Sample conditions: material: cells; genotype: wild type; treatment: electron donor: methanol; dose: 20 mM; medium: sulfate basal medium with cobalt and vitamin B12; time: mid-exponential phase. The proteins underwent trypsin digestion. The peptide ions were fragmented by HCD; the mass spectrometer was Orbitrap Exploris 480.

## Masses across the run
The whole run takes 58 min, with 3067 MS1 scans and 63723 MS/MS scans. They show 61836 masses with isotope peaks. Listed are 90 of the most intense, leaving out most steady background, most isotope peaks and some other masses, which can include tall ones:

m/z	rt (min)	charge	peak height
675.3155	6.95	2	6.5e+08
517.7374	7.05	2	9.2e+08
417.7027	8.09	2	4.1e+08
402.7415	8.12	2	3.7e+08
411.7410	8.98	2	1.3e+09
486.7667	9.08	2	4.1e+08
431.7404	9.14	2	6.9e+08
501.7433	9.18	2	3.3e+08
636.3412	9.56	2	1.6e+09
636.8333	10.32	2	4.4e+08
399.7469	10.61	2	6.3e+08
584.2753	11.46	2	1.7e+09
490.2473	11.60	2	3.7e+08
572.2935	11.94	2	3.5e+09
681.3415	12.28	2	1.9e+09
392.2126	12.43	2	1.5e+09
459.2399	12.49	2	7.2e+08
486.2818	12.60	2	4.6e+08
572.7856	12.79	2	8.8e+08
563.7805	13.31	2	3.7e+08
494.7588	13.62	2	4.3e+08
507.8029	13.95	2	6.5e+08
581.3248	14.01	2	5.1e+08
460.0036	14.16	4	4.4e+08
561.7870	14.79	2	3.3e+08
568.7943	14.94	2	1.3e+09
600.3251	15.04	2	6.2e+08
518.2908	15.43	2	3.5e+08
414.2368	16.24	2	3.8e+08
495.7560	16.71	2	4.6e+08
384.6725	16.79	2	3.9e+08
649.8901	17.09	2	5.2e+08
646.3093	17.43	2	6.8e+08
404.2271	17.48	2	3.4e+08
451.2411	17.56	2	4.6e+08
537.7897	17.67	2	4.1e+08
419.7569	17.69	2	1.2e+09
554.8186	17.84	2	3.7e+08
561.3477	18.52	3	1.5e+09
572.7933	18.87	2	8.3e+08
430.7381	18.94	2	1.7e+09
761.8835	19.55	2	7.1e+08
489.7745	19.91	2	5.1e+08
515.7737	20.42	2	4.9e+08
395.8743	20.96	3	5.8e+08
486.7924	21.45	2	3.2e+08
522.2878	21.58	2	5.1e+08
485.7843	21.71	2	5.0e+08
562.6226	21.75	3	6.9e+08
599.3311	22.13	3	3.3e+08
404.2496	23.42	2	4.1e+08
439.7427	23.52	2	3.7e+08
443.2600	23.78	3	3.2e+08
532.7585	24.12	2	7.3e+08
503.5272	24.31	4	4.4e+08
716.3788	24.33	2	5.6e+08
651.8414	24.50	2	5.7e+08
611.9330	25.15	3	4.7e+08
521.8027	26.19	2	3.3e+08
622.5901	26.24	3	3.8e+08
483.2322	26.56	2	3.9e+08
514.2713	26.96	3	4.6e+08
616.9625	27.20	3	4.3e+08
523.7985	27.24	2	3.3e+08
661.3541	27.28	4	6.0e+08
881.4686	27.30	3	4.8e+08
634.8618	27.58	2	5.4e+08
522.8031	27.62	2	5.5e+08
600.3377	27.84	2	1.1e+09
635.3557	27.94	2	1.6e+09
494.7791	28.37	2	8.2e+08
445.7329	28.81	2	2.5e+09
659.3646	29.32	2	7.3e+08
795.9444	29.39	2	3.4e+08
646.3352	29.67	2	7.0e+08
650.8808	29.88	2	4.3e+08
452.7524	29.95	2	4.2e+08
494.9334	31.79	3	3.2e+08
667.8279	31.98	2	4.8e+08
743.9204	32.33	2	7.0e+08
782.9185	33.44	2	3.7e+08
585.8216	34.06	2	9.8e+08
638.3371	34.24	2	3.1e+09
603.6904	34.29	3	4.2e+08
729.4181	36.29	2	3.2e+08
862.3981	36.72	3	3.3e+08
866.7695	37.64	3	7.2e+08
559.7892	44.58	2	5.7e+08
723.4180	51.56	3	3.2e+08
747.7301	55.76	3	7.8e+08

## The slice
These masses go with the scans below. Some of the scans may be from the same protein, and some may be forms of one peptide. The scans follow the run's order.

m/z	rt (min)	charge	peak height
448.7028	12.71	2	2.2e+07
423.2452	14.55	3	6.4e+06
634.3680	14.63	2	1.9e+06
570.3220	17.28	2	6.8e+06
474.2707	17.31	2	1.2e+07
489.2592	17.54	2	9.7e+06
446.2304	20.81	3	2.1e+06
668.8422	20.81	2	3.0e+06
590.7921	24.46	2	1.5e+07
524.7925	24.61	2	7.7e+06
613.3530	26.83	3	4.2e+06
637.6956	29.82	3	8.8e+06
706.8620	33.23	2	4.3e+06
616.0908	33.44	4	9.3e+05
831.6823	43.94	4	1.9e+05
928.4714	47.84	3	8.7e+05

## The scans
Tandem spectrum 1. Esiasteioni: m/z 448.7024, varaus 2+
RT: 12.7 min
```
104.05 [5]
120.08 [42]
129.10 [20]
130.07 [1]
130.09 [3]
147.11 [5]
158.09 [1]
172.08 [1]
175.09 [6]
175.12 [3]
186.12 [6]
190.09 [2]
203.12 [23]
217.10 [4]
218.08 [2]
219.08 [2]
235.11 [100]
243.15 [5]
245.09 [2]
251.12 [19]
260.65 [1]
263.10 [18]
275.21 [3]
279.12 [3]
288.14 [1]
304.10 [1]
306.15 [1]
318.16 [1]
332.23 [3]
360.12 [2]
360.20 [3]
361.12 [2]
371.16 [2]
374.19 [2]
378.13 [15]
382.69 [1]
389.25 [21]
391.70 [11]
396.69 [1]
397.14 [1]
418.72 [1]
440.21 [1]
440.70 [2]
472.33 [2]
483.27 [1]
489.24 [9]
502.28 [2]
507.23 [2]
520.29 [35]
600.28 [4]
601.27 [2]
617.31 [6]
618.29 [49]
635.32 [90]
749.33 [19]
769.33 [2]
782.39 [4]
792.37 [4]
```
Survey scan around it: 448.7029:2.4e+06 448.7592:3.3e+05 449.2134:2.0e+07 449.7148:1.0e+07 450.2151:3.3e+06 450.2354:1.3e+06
Sequence: FMEENAR (99%)
Peak annotations: 618.29: y5 | 120.08: F immonium | 251.12: a2 | 749.33: y6 | 489.24: y4 | 104.05: M immonium | 600.28: y5-H2O | 360.20: y3 | 175.12: y1 | 279.12: b2 | 158.09: y1-NH3
Looks chimeric with: DFDMGGKK (2+, m/z 449.21): 147.11: y1 | 263.10: b2 | 275.21: y2 | 332.23: y3 | 378.13: b3 | 389.25: y4 | 520.29: y5 | 635.32: y6 | 782.39: y7

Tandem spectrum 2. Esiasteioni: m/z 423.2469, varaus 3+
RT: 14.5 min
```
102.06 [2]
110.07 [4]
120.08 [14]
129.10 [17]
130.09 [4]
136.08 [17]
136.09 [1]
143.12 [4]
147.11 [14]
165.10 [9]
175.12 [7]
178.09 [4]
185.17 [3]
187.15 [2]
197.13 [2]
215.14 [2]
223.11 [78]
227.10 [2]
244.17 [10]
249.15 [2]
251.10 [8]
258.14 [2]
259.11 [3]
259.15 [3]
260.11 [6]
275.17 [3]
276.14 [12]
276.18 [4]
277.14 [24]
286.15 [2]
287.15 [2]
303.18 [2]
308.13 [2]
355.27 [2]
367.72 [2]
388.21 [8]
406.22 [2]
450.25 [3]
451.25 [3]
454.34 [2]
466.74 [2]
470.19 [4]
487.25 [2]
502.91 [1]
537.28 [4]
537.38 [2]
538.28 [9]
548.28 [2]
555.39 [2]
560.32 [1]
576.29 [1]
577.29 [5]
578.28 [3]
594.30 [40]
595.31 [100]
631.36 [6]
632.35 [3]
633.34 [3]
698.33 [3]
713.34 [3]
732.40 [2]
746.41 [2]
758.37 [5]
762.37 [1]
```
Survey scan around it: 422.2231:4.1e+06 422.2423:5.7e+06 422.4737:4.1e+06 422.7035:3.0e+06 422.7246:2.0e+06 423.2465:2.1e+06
Sequence: KIIVTPEAGDPK (90%)
Peak annotations: 129.10: y1-H2O | 147.11: y1 | 244.17: y2 | 130.09: y1-NH3 | 713.34: y7 | 454.34: b4 | 487.25: y5 | 102.06: E immonium | 555.39: b5 | 355.27: b3 | 537.38: b5-H2O
Looks chimeric with: SYGSFQR (2+, m/z 422.70): 175.12: y1 | 251.10: b2 | 303.18: y2 | 308.13: b3 | 450.25: y3 | 537.28: y4 | 594.30: y5

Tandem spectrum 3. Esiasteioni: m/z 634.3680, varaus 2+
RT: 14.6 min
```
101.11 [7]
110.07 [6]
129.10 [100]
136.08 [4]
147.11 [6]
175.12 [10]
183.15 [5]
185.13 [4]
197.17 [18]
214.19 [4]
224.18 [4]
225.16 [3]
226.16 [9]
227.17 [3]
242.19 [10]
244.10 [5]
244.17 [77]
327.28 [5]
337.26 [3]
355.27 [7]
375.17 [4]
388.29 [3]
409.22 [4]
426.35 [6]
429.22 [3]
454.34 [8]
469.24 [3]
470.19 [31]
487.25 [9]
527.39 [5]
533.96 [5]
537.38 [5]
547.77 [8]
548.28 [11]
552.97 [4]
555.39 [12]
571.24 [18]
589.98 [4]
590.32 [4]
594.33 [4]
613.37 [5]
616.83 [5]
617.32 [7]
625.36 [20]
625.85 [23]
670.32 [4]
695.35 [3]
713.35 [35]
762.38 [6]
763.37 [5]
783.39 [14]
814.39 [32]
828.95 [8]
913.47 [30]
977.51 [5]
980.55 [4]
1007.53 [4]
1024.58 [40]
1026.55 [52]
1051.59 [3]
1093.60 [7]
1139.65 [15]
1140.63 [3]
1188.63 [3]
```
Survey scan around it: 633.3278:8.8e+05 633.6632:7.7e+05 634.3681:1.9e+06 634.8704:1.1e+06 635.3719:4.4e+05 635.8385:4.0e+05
The same neutral mass as scan 2, at another charge and at about the same time. Shared peaks include that scan's b3, b4, b5, y1, y2, y5 and y7.
Sequence: KIIVTPEAGDPK (99%)
Peak annotations: 129.10: y1-H2O | 244.17: y2 | 1026.55: y10 | 1024.58: b10 | 713.35: y7 | 814.39: y8 | 470.19: internal PEAGD | 913.47: y9 | 625.85: p-NH3 2+ | 625.36: p-H2O 2+ | 555.39: b5 | 242.19: b2 | 487.25: y5 | 226.16: y2-H2O | 454.34: b4 | 101.11: a1 | 355.27: b3 | 426.35: a4 | 147.11: y1 | 327.28: a3 | 527.39: a5 | 537.38: b5-H2O | 244.10: internal AGD | 214.19: a2 | 224.18: b2-H2O | 337.26: b3-H2O | 227.17: internal II | 469.24: y5-H2O | 695.35: y7-H2O | 225.16: b2-NH3

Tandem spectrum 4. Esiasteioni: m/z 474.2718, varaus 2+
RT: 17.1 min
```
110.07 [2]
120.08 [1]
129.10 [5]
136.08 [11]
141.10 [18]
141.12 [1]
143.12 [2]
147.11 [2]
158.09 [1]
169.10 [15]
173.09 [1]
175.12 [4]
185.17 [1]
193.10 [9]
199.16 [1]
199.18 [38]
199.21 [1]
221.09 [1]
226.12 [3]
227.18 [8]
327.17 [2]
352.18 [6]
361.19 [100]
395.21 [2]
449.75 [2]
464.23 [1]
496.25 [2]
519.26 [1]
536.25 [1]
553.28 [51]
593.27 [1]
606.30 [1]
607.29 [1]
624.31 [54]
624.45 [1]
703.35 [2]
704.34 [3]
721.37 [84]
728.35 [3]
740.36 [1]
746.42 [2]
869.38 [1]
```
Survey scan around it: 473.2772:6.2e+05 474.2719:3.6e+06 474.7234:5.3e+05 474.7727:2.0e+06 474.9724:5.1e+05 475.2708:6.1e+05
Sequence: LIPAGTGYR (99%)
Peak annotations: 361.19: y7 2+ | 721.37: y7 | 624.31: y6 | 553.28: y5 | 199.18: a2 | 141.10: internal PA-CO | 169.10: internal PA | 136.08: Y immonium | 193.10: internal GY-CO | 227.18: b2 | 352.18: y7-H2O 2+ | 175.12: y1 | 704.34: y7-NH3 | 226.12: internal PAG | 395.21: y3 | 496.25: y4 | 703.35: y7-H2O | 327.17: internal PAGT | 606.30: y6-H2O | 158.09: y1-NH3 | 607.29: y6-NH3 | 221.09: internal GY | 536.25: y5-NH3

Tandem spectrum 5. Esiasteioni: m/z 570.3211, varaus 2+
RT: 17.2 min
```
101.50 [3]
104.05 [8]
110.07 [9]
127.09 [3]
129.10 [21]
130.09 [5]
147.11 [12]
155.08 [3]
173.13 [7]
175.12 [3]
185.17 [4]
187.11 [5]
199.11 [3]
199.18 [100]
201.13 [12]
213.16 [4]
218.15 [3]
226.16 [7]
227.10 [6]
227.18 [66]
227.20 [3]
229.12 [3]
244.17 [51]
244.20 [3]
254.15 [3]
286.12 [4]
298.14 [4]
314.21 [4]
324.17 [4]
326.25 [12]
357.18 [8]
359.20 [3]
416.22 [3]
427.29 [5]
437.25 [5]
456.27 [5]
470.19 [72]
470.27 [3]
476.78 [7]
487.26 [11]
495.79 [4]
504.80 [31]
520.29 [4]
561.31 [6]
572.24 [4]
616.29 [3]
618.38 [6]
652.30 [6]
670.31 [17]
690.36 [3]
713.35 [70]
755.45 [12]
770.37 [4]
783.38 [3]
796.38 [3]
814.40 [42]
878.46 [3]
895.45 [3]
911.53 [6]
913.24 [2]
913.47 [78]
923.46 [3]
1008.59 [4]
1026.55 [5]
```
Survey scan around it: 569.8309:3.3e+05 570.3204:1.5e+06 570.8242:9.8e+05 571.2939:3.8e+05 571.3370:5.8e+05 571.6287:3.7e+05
Compared with scan 2, this peptide measures about 128.09 Da lighter. Shared peaks include scan 2's y1, y2, y5 and y7. Shifted by that mass: that scan's b3 to 227.18 (b2 here), b4 to 326.25 (b3 here), b5 to 427.29 (b4 here).
Sequence: IIVTPEAGDPK (99%)
Peak annotations: 199.18: a2 | 913.47: y9 | 470.19: internal PEAGD | 713.35: y7 | 227.18: b2 | 244.17: y2 | 814.40: y8 | 129.10: y1-H2O | 201.13: internal VT | 147.11: y1 | 326.25: b3 | 487.26: y5 | 226.16: y2-H2O | 173.13: internal VT-CO | 227.10: internal PE | 561.31: p-H2O 2+ | 130.09: y1-NH3 | 427.29: b4 | 1026.55: y10 | 213.16: internal IV | 314.21: internal IVT | 298.14: internal PEA | 185.17: internal IV-CO | 359.20: y3 | 199.11: internal TP | 616.29: y6 | 895.45: y9-H2O | 416.22: y4 | 796.38: y8-H2O

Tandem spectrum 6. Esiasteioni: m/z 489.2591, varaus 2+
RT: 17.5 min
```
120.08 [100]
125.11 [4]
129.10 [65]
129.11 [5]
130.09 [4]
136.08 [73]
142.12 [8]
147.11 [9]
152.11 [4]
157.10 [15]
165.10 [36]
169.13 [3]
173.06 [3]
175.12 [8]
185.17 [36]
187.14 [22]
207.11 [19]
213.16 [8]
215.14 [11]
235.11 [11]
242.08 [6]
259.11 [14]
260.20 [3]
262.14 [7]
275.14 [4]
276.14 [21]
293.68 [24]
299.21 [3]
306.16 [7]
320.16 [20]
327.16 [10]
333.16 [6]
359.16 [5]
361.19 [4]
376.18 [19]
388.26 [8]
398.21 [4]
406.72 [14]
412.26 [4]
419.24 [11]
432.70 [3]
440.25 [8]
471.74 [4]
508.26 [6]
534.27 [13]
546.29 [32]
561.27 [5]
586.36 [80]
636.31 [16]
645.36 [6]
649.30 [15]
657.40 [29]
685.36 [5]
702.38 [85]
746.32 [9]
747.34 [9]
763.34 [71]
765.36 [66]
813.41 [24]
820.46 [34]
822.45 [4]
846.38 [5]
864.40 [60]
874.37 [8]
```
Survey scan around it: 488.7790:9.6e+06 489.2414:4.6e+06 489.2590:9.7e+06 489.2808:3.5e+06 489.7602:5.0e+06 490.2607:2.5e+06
Sequence: FQGVGINDK (99%)
Peak annotations: 120.08: F immonium | 702.38: y7 | 129.10: y1-H2O | 546.29: y5 | 813.41: y8-NH3 | 276.14: b2 | 376.18: y3 | 406.72: y8-H2O 2+ | 259.11: b2-NH3 | 147.11: y1 | 262.14: y2 | 645.36: y6 | 333.16: b3 | 359.16: y3-NH3 | 685.36: y7-NH3 | 130.09: y1-NH3
Looks chimeric with: GVYAPTGAIK (2+, m/z 488.78): 157.10: b2 | 260.20: y2 | 320.16: b3 | 388.26: y4 | 586.36: y6 | 657.40: y7 | 820.46: y8

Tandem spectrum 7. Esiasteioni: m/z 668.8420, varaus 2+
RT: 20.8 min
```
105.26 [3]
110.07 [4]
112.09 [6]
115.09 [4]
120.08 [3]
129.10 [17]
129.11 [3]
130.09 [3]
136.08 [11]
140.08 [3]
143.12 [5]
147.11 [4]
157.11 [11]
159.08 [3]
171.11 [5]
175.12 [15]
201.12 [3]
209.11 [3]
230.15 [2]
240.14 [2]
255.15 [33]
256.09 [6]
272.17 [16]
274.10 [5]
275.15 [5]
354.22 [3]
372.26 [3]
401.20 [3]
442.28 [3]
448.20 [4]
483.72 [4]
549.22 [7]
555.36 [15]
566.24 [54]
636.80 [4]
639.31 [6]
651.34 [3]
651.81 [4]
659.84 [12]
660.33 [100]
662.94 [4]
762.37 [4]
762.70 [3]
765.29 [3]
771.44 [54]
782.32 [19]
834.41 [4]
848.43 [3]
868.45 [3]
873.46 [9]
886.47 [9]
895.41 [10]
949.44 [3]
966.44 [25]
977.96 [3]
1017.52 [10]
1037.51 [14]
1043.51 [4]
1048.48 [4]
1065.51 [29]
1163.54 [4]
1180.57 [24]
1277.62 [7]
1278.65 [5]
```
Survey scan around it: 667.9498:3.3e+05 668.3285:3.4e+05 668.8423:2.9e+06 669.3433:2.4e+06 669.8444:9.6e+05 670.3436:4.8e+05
Sequence: RYMDSEIAVPR (99%)
Peak annotations: 660.33: p-NH3 2+ | 771.44: y7 | 566.24: b4 | 255.15: y2-NH3 | 1065.51: b9 | 966.44: b8 | 1180.57: y10 | 782.32: b6 | 272.17: y2 | 175.12: y1 | 555.36: y5 | 1037.51: a9 | 659.84: p-H2O 2+ | 136.08: Y immonium | 157.11: y1-H2O | 886.47: y8 | 549.22: b4-NH3 | 112.09: R-NH3 immonium | 171.11: internal AV | 143.12: internal AV-CO | 1048.48: b9-NH3 | 448.20: b7 2+ | 483.72: b8 2+ | 1163.54: y10-NH3 | 765.29: b6-NH3 | 442.28: y4 | 129.11: a1 | 354.22: y3-NH3 | 868.45: y8-H2O

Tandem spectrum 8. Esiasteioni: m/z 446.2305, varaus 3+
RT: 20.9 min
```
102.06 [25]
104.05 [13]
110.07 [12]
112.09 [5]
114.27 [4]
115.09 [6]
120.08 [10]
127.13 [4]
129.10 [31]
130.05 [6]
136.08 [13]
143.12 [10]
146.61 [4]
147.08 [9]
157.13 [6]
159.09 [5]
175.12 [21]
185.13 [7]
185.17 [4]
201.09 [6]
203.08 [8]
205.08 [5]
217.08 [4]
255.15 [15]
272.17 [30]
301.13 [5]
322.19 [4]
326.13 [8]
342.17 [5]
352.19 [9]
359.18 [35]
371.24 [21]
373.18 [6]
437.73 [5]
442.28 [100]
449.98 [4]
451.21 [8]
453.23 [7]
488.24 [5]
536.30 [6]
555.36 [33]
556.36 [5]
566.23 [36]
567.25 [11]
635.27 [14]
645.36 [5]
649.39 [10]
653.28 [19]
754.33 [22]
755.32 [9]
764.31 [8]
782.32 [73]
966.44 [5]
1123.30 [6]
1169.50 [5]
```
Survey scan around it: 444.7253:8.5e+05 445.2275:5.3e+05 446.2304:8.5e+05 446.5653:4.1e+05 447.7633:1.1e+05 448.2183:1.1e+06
The same neutral mass as scan 7, at another charge and at about the same time. The peaks in common include scan 7's b4, b6, b8, y1, y2, y4 and y5.
Sequence: RYMDSEIAVPR (99%)
Peak annotations: 442.28: y4 | 782.32: b6 | 566.23: b4 | 555.36: y5 | 272.17: y2 | 102.06: E immonium | 754.33: a6 | 175.12: y1 | 371.24: y3 | 653.28: b5 | 255.15: y2-NH3 | 635.27: b5-H2O | 104.05: M immonium | 136.08: Y immonium | 451.21: b3 | 764.31: b6-H2O | 185.13: internal IA | 157.13: internal IA-CO | 112.09: R-NH3 immonium | 966.44: b8 | 217.08: internal SE

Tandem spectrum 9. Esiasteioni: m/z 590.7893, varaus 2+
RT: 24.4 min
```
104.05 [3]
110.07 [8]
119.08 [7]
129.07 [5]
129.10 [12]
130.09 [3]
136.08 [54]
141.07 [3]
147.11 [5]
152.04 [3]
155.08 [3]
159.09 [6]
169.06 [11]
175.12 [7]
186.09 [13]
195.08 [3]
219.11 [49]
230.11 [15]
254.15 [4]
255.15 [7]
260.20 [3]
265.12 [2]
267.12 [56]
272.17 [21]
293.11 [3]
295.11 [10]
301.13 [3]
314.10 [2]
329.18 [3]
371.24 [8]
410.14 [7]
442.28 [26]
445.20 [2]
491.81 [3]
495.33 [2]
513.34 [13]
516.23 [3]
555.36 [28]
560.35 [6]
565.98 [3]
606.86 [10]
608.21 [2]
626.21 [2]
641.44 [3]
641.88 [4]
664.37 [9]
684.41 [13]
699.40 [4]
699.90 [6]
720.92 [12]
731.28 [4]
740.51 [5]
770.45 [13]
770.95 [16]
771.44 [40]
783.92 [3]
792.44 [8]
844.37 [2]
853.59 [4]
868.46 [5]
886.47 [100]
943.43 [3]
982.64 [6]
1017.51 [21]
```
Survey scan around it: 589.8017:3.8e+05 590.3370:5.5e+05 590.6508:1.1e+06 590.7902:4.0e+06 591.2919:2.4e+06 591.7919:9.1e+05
Relative to scan 7, this peptide measures about 156.11 Da lighter. The peaks in common include scan 7's y1, y2, y4, y5, y7 and y8. Shifted by that mass: scan 7's b4 to 410.14 (b3 here), b6 to 626.21 (b5 here).
Sequence: YMDSEIAVPR (99%)
Peak annotations: 886.47: y8 | 267.12: a2 | 136.08: Y immonium | 771.44: y7 | 555.36: y5 | 442.28: y4 | 272.17: y2 | 1017.51: y9 | 684.41: y6 | 295.11: b2 | 371.24: y3 | 410.14: b3 | 255.15: y2-NH3 | 175.12: y1 | 868.46: y8-H2O | 104.05: M immonium | 626.21: b5 | 608.21: b5-H2O
Looks chimeric with: GQWDYHEIVKPGVLK (3+, m/z 590.32): 147.11: y1 | 186.09: b2 | 260.20: y2 | 513.34: y5 | 641.44: y6 | 740.51: y7 | 853.59: y8 | 982.64: y9

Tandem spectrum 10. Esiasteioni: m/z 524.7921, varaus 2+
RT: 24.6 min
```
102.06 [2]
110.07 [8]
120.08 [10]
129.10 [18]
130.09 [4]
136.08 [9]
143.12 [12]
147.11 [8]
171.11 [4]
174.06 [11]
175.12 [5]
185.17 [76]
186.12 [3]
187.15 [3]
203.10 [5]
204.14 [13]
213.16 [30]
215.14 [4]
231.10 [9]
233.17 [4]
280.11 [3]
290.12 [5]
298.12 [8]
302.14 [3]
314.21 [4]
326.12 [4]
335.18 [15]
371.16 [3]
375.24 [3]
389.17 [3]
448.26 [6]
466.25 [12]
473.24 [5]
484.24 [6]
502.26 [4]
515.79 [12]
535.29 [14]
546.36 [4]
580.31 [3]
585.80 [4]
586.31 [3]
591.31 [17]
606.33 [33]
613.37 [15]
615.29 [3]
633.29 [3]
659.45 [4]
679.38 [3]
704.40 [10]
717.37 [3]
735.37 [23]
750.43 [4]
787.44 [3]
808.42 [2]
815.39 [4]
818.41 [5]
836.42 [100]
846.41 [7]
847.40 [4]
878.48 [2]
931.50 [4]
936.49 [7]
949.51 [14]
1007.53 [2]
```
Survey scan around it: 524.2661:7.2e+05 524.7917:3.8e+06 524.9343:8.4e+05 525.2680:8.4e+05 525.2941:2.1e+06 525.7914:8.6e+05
Sequence: VLTEASLMGK (99%)
Peak annotations: 836.42: y8 | 185.17: a2 | 606.33: y6 | 213.16: b2 | 735.37: y7 | 129.10: y1-H2O | 335.18: y3 | 535.29: y5 | 949.51: y9 | 204.14: y2 | 466.25: y9-H2O 2+ | 515.79: p-H2O 2+ | 231.10: internal TE | 147.11: y1 | 448.26: y4 | 203.10: internal TE-CO | 818.41: y8-H2O | 215.14: internal LT | 130.09: y1-NH3 | 314.21: b3 | 931.50: y9-H2O | 717.37: y7-H2O | 302.14: internal TEA | 389.17: internal TEAS | 187.15: internal LT-CO | 186.12: y2-H2O | 102.06: E immonium
Looks chimeric with: LGAEVLYER (2+, m/z 525.29): 171.11: b2 | 175.12: y1 | 580.31: y4 | 679.38: y5 | 808.42: y6 | 936.49: y8

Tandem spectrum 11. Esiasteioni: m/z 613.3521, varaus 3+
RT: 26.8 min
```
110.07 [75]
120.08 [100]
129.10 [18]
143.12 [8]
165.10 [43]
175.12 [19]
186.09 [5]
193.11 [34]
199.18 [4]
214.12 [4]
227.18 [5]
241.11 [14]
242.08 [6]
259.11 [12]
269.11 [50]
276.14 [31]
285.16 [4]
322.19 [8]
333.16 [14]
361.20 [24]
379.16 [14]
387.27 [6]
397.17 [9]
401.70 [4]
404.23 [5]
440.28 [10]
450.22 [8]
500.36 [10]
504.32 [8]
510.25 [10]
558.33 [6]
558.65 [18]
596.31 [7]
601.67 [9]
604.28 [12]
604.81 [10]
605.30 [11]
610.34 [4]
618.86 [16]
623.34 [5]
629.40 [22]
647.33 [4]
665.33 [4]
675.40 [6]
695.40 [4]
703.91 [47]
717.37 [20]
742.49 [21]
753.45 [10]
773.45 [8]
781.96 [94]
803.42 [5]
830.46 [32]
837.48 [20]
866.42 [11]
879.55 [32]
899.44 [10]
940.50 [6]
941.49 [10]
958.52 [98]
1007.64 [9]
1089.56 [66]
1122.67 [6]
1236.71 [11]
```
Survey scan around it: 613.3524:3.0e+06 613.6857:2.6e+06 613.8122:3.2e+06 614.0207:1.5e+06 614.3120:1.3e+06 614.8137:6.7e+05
Relative to scan 6, the neutral mass is about 860.53 Da heavier. Shared peaks include scan 6's b2 and b3. Shifted by that mass: that scan's y1 to 1007.64 (y8 here), y2 to 1122.67 (y9 here), y3 to 1236.71 (y10 here).
Sequence: FQGVGINDKHIEIIVR (99%)
Peak annotations: 120.08: F immonium | 781.96: y14 2+ | 110.07: H immonium | 703.91: y12 2+ | 879.55: y7 | 276.14: b2 | 629.40: y5 | 742.49: y6 | 837.48: y15-NH3 2+ | 175.12: y1 | 618.86: y10 2+ | 333.16: b3 | 259.11: b2-NH3 | 1236.71: y10 | 941.49: b9-H2O | 440.28: y7 2+ | 753.45: y13 2+ | 500.36: y4 | 1007.64: y8 | 504.32: y8 2+ | 773.45: y14-NH3 2+ | 675.40: y11 2+ | 387.27: y3 | 1122.67: y9 | 227.18: internal II | 610.34: y10-NH3 2+ | 199.18: internal II-CO | 695.40: y12-NH3 2+ | 285.16: internal QGV | 214.12: internal GVG
Looks chimeric with: HMQLLNEWR (2+, m/z 613.81): 269.11: b2 | 361.20: y2 | 397.17: b3 | 510.25: b4 | 604.28: y4 | 623.34: b5 | 717.37: y5 | 830.46: y6 | 866.42: b7 | 958.52: y7 | 1089.56: y8

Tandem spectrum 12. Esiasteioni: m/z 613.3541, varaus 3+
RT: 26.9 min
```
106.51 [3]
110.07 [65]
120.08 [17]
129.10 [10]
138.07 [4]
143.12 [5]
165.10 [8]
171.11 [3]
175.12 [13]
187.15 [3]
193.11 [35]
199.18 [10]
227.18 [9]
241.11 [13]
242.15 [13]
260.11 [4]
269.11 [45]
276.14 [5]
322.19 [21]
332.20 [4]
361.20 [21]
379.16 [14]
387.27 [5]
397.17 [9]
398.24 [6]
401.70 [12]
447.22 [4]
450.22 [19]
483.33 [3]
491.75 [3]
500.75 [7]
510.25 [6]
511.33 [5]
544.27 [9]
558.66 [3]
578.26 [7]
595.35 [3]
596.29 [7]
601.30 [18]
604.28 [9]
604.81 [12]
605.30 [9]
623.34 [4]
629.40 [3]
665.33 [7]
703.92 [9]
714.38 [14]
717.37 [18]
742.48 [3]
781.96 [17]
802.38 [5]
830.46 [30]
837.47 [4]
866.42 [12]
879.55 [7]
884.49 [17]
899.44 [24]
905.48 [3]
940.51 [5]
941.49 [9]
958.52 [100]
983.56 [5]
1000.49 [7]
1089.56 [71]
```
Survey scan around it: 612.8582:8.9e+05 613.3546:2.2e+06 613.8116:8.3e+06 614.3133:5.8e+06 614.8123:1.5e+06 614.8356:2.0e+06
The same precursor as scan 11 and at about the same time. Shared peaks include that scan's b2, y1, y3, y5, y6, y7, y12 2+ and y14 2+.
Sequence: FQGVGINDKHIEIIVR (90%)
Peak annotations: 110.07: H immonium | 120.08: F immonium | 781.96: y14 2+ | 175.12: y1 | 941.49: b9-H2O | 703.92: y12 2+ | 879.55: y7 | 387.27: y3 | 276.14: b2 | 837.47: y15-NH3 2+ | 629.40: y5 | 483.33: y4-NH3 | 742.48: y6
Looks chimeric with: HMQLLNEWR (2+, m/z 613.81): 269.11: b2 | 361.20: y2 | 397.17: b3 | 510.25: b4 | 604.28: y4 | 623.34: b5 | 717.37: y5 | 830.46: y6 | 866.42: b7 | 958.52: y7 | 1089.56: y8

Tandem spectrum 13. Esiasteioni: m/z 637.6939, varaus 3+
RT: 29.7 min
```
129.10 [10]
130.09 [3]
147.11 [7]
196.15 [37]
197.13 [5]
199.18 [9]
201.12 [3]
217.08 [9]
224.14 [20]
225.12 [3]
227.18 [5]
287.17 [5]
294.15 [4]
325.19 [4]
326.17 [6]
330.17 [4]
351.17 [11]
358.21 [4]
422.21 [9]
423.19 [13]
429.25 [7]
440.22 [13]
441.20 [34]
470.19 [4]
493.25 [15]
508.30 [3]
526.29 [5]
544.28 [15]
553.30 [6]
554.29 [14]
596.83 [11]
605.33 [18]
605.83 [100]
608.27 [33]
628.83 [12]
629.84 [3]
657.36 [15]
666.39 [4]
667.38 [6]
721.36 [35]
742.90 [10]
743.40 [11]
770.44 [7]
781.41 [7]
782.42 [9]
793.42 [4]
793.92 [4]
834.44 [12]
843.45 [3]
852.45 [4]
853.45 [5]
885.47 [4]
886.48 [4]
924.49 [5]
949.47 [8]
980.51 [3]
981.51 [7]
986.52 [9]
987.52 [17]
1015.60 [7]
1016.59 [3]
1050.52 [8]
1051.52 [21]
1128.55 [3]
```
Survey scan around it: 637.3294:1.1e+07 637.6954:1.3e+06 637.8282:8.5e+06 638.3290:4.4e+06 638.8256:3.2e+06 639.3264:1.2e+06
Sequence: IIVTPEAGDPKEYLIPR (90%)
Peak annotations: 834.44: y15-NH3 2+ | 743.40: y13 2+ M+1 | 742.90: y13 2+ | 199.18: a2 | 1015.60: y8 | 227.18: b2 | 793.92: y14 2+ M+1 | 793.42: y14 2+ | 508.30: y8 2+ | 629.84: y11 2+

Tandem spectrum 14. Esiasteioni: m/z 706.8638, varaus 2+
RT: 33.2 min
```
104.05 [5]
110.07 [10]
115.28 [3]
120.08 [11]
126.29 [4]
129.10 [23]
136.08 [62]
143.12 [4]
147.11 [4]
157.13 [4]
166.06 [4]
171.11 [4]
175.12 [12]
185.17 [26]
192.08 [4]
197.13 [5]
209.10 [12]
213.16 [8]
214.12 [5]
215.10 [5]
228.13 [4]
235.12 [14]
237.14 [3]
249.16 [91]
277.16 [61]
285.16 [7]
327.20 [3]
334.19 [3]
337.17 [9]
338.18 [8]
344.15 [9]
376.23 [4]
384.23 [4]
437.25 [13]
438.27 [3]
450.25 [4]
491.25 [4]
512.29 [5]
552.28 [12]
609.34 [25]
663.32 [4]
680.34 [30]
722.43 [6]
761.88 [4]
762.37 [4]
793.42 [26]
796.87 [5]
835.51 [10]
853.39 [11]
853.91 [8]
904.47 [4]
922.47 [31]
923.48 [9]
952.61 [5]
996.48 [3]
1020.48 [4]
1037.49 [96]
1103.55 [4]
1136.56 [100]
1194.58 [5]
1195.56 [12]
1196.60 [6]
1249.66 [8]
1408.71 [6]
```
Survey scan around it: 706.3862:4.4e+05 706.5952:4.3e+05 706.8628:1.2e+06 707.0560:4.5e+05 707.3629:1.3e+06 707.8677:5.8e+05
Sequence: YLVDEIQDVYR (99%)
Peak annotations: 1136.56: y9 | 1037.49: y8 | 249.16: a2 | 136.08: Y immonium | 277.16: b2 | 922.47: y7 | 680.34: y5 | 793.42: y6 | 185.17: internal LV-CO | 437.25: y3 | 552.28: y4 | 175.12: y1 | 1249.66: y10 | 338.18: y2 | 213.16: internal LV | 215.10: internal VD | 491.25: b4 | 663.32: y5-NH3

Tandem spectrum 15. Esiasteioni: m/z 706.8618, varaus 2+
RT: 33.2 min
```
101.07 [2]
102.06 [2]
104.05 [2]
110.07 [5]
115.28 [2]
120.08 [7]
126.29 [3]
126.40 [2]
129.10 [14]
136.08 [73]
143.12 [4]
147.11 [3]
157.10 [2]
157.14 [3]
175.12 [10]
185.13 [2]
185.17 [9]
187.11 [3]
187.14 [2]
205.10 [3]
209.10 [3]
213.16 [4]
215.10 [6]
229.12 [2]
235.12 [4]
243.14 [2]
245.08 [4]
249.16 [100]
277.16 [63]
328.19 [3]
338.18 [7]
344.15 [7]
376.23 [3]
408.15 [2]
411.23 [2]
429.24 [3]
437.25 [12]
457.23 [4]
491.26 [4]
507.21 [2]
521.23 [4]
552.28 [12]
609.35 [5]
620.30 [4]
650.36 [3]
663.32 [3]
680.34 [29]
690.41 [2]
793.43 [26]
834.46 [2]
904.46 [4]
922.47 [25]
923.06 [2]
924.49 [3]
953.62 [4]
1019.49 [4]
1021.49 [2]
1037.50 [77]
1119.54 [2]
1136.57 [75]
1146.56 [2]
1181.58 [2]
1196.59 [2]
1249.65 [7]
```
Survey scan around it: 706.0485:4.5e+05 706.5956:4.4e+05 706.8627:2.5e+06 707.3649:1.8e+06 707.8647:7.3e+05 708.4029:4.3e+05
Same precursor as scan 14 and at about the same time. Shared peaks include that scan's y3, y4, y5, y6, y7, y8, y9 and y10.
Sequence: YLVDEIQDVYR (99%)
Peak annotations: 249.16: a2 | 1037.50: y8 | 1136.57: y9 | 136.08: Y immonium | 277.16: b2 | 680.34: y5 | 793.43: y6 | 922.47: y7 | 437.25: y3 | 552.28: y4 | 175.12: y1 | 185.17: internal LV-CO | 338.18: y2 | 1249.65: y10 | 344.15: internal VDE | 215.10: internal VD | 245.08: internal DE | 904.46: y7-H2O | 457.23: internal LVDE | 213.16: internal LV | 1019.49: y8-H2O | 491.26: b4 | 620.30: b5 | 187.11: internal VD-CO | 376.23: b3 | 328.19: internal LVD | 102.06: E immonium | 243.14: internal EI | 1119.54: y9-NH3 | 101.07: Q immonium

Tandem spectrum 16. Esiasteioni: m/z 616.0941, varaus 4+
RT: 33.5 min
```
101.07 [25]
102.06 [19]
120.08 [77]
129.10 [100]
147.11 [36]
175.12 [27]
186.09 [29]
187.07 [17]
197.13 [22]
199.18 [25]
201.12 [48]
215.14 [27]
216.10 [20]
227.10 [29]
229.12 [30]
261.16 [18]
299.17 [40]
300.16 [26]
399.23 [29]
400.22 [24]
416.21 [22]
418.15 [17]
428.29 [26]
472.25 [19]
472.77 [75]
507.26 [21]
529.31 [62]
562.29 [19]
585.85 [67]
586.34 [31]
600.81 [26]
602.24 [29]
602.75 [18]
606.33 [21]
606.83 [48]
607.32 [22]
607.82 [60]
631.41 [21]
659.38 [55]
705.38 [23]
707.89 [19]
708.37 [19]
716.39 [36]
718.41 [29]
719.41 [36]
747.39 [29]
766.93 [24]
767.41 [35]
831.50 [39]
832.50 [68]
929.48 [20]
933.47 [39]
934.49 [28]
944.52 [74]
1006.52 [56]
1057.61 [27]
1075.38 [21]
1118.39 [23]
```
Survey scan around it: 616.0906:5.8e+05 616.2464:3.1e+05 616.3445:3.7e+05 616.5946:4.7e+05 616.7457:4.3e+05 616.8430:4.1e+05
Sequence: KVSILDSGETNFLIGEQVDKIR (90%)
Peak annotations: 120.08: F immonium | 472.77: y8 2+ | 944.52: y8 | 585.85: y10 2+ | 529.31: y9 2+ | 659.38: y11 2+ | 716.39: y19 3+ | 1057.61: y9 | 175.12: y1 | 300.16: internal IGE | 428.29: b4 | 101.07: Q immonium | 766.93: y13 2+ | 507.26: b10-NH3 2+ | 707.89: y12-NH3 2+ | 102.06: E immonium

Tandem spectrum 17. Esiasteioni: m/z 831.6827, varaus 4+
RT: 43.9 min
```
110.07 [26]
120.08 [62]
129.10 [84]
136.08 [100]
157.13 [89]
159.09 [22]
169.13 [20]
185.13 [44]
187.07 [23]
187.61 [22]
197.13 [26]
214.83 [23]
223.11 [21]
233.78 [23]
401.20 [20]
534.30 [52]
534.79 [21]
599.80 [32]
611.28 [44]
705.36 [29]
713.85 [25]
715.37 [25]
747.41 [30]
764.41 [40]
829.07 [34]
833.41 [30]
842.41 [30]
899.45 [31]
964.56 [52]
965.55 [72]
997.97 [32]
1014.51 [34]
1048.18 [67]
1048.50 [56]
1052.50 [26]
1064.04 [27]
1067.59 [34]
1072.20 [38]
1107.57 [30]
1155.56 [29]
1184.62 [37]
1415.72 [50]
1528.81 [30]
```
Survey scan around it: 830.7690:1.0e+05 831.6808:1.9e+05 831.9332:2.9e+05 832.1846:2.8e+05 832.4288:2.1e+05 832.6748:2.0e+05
Sequence: GKHVTVQEGDFVEAGELLTEGYPELHDILK (60%)
Peak annotations: 136.08: Y immonium | 129.10: y1-H2O | 120.08: F immonium | 964.56: y8 | 764.41: y13 2+ | 1184.62: y10 | 599.80: b11 2+ | 842.41: b16 2+ | 833.41: b16-H2O 2+ | 705.36: internal PELHDI | 110.07: H immonium | 713.85: b13 2+ | 401.20: internal LTEG

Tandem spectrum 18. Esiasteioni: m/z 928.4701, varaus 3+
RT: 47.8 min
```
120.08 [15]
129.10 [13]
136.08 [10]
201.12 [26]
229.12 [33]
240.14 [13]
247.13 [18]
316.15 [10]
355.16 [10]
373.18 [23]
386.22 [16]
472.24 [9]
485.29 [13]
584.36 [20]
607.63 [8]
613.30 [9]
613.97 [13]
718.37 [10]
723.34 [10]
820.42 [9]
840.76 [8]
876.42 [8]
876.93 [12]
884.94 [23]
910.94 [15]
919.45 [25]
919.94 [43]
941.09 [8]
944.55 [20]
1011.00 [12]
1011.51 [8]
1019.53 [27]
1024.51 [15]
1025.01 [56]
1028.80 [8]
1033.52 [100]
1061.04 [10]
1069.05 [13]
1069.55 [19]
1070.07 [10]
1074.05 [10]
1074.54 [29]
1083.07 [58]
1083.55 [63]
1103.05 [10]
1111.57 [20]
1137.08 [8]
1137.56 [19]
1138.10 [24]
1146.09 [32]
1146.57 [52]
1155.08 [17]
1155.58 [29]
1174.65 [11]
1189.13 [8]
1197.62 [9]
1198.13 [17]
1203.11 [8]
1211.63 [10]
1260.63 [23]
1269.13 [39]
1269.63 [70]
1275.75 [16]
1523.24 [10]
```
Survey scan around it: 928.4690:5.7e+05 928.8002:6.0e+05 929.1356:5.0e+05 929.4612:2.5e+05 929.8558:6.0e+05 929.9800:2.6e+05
Sequence: QPERPDRFLEELEESPIVGSIDLD (90%)
Peak annotations: 1033.52: b17 2+ | 1269.63: b22 2+ M+1 | 1083.07: b18 2+ | 1025.01: b17-NH3 2+ | 1146.57: b20-NH3 2+ | 919.94: b15-NH3 2+ | 1269.13: b22 2+ | 229.12: y2-H2O | 1146.09: b20-H2O 2+ | 1155.58: b20 2+ M+1 | 1074.54: b18-NH3 2+ | 201.12: internal SI | 919.45: b15-H2O 2+ | 1260.63: b22-NH3 2+ | 373.18: internal GSID | 884.94: b14 2+ | 1111.57: b19 2+ | 247.13: y2 | 1155.08: b20 2+ | 120.08: F immonium | 1024.51: b17-H2O 2+ | 355.16: b3 | 1211.63: b21 2+ | 1103.05: b19-NH3 2+ | 1074.05: b18-H2O 2+ | 316.15: internal SID | 718.37: y7 | 820.42: b13 2+ | 1203.11: b21-NH3 2+ | 876.42: b14-NH3 2+ | 1137.08: y20 2+

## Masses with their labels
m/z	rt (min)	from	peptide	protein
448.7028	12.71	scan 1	FMEENAR	rpoC
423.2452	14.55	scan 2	KIIVTPEAGDPK	rpoC
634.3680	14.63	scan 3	KIIVTPEAGDPK	rpoC
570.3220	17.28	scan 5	IIVTPEAGDPK	rpoC
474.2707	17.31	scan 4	LIPAGTGYR	rpoC
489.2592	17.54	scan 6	FQGVGINDK	rpoC
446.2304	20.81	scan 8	RYMDSEIAVPR	rpoC
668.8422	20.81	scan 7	RYMDSEIAVPR	rpoC
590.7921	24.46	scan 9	YMDSEIAVPR	rpoC
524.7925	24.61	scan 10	VLTEASLMGK	rpoC
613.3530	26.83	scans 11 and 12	FQGVGINDKHIEIIVR	rpoC
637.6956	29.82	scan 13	IIVTPEAGDPKEYLIPR	rpoC
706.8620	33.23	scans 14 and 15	YLVDEIQDVYR	rpoC
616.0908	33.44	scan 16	KVSILDSGETNFLIGEQVDKIR	rpoC
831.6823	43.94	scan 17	GKHVTVQEGDFVEAGELLTEGYPELHDILK (uncertain)	rpoC, if the peptide is right
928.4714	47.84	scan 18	QPERPDRFLEELEESPIVGSIDLD	rpoC

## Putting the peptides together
- Scans 1, 2, 3, 4, 5, 6, 7, 8, 9, 10, 11, 12, 13, 14, 15, 16 and 18: 13 peptides of DNA-directed RNA polymerase subunit beta' (rpoC, A0A4P6HIE3, Solidesulfovibrio carbinolicus). These scans cover residues 1164-1181, 1221-1247, 1252-1280, 1320-1329 and 1345-1388 of its 1388 residues. Scan 17 may belong here too.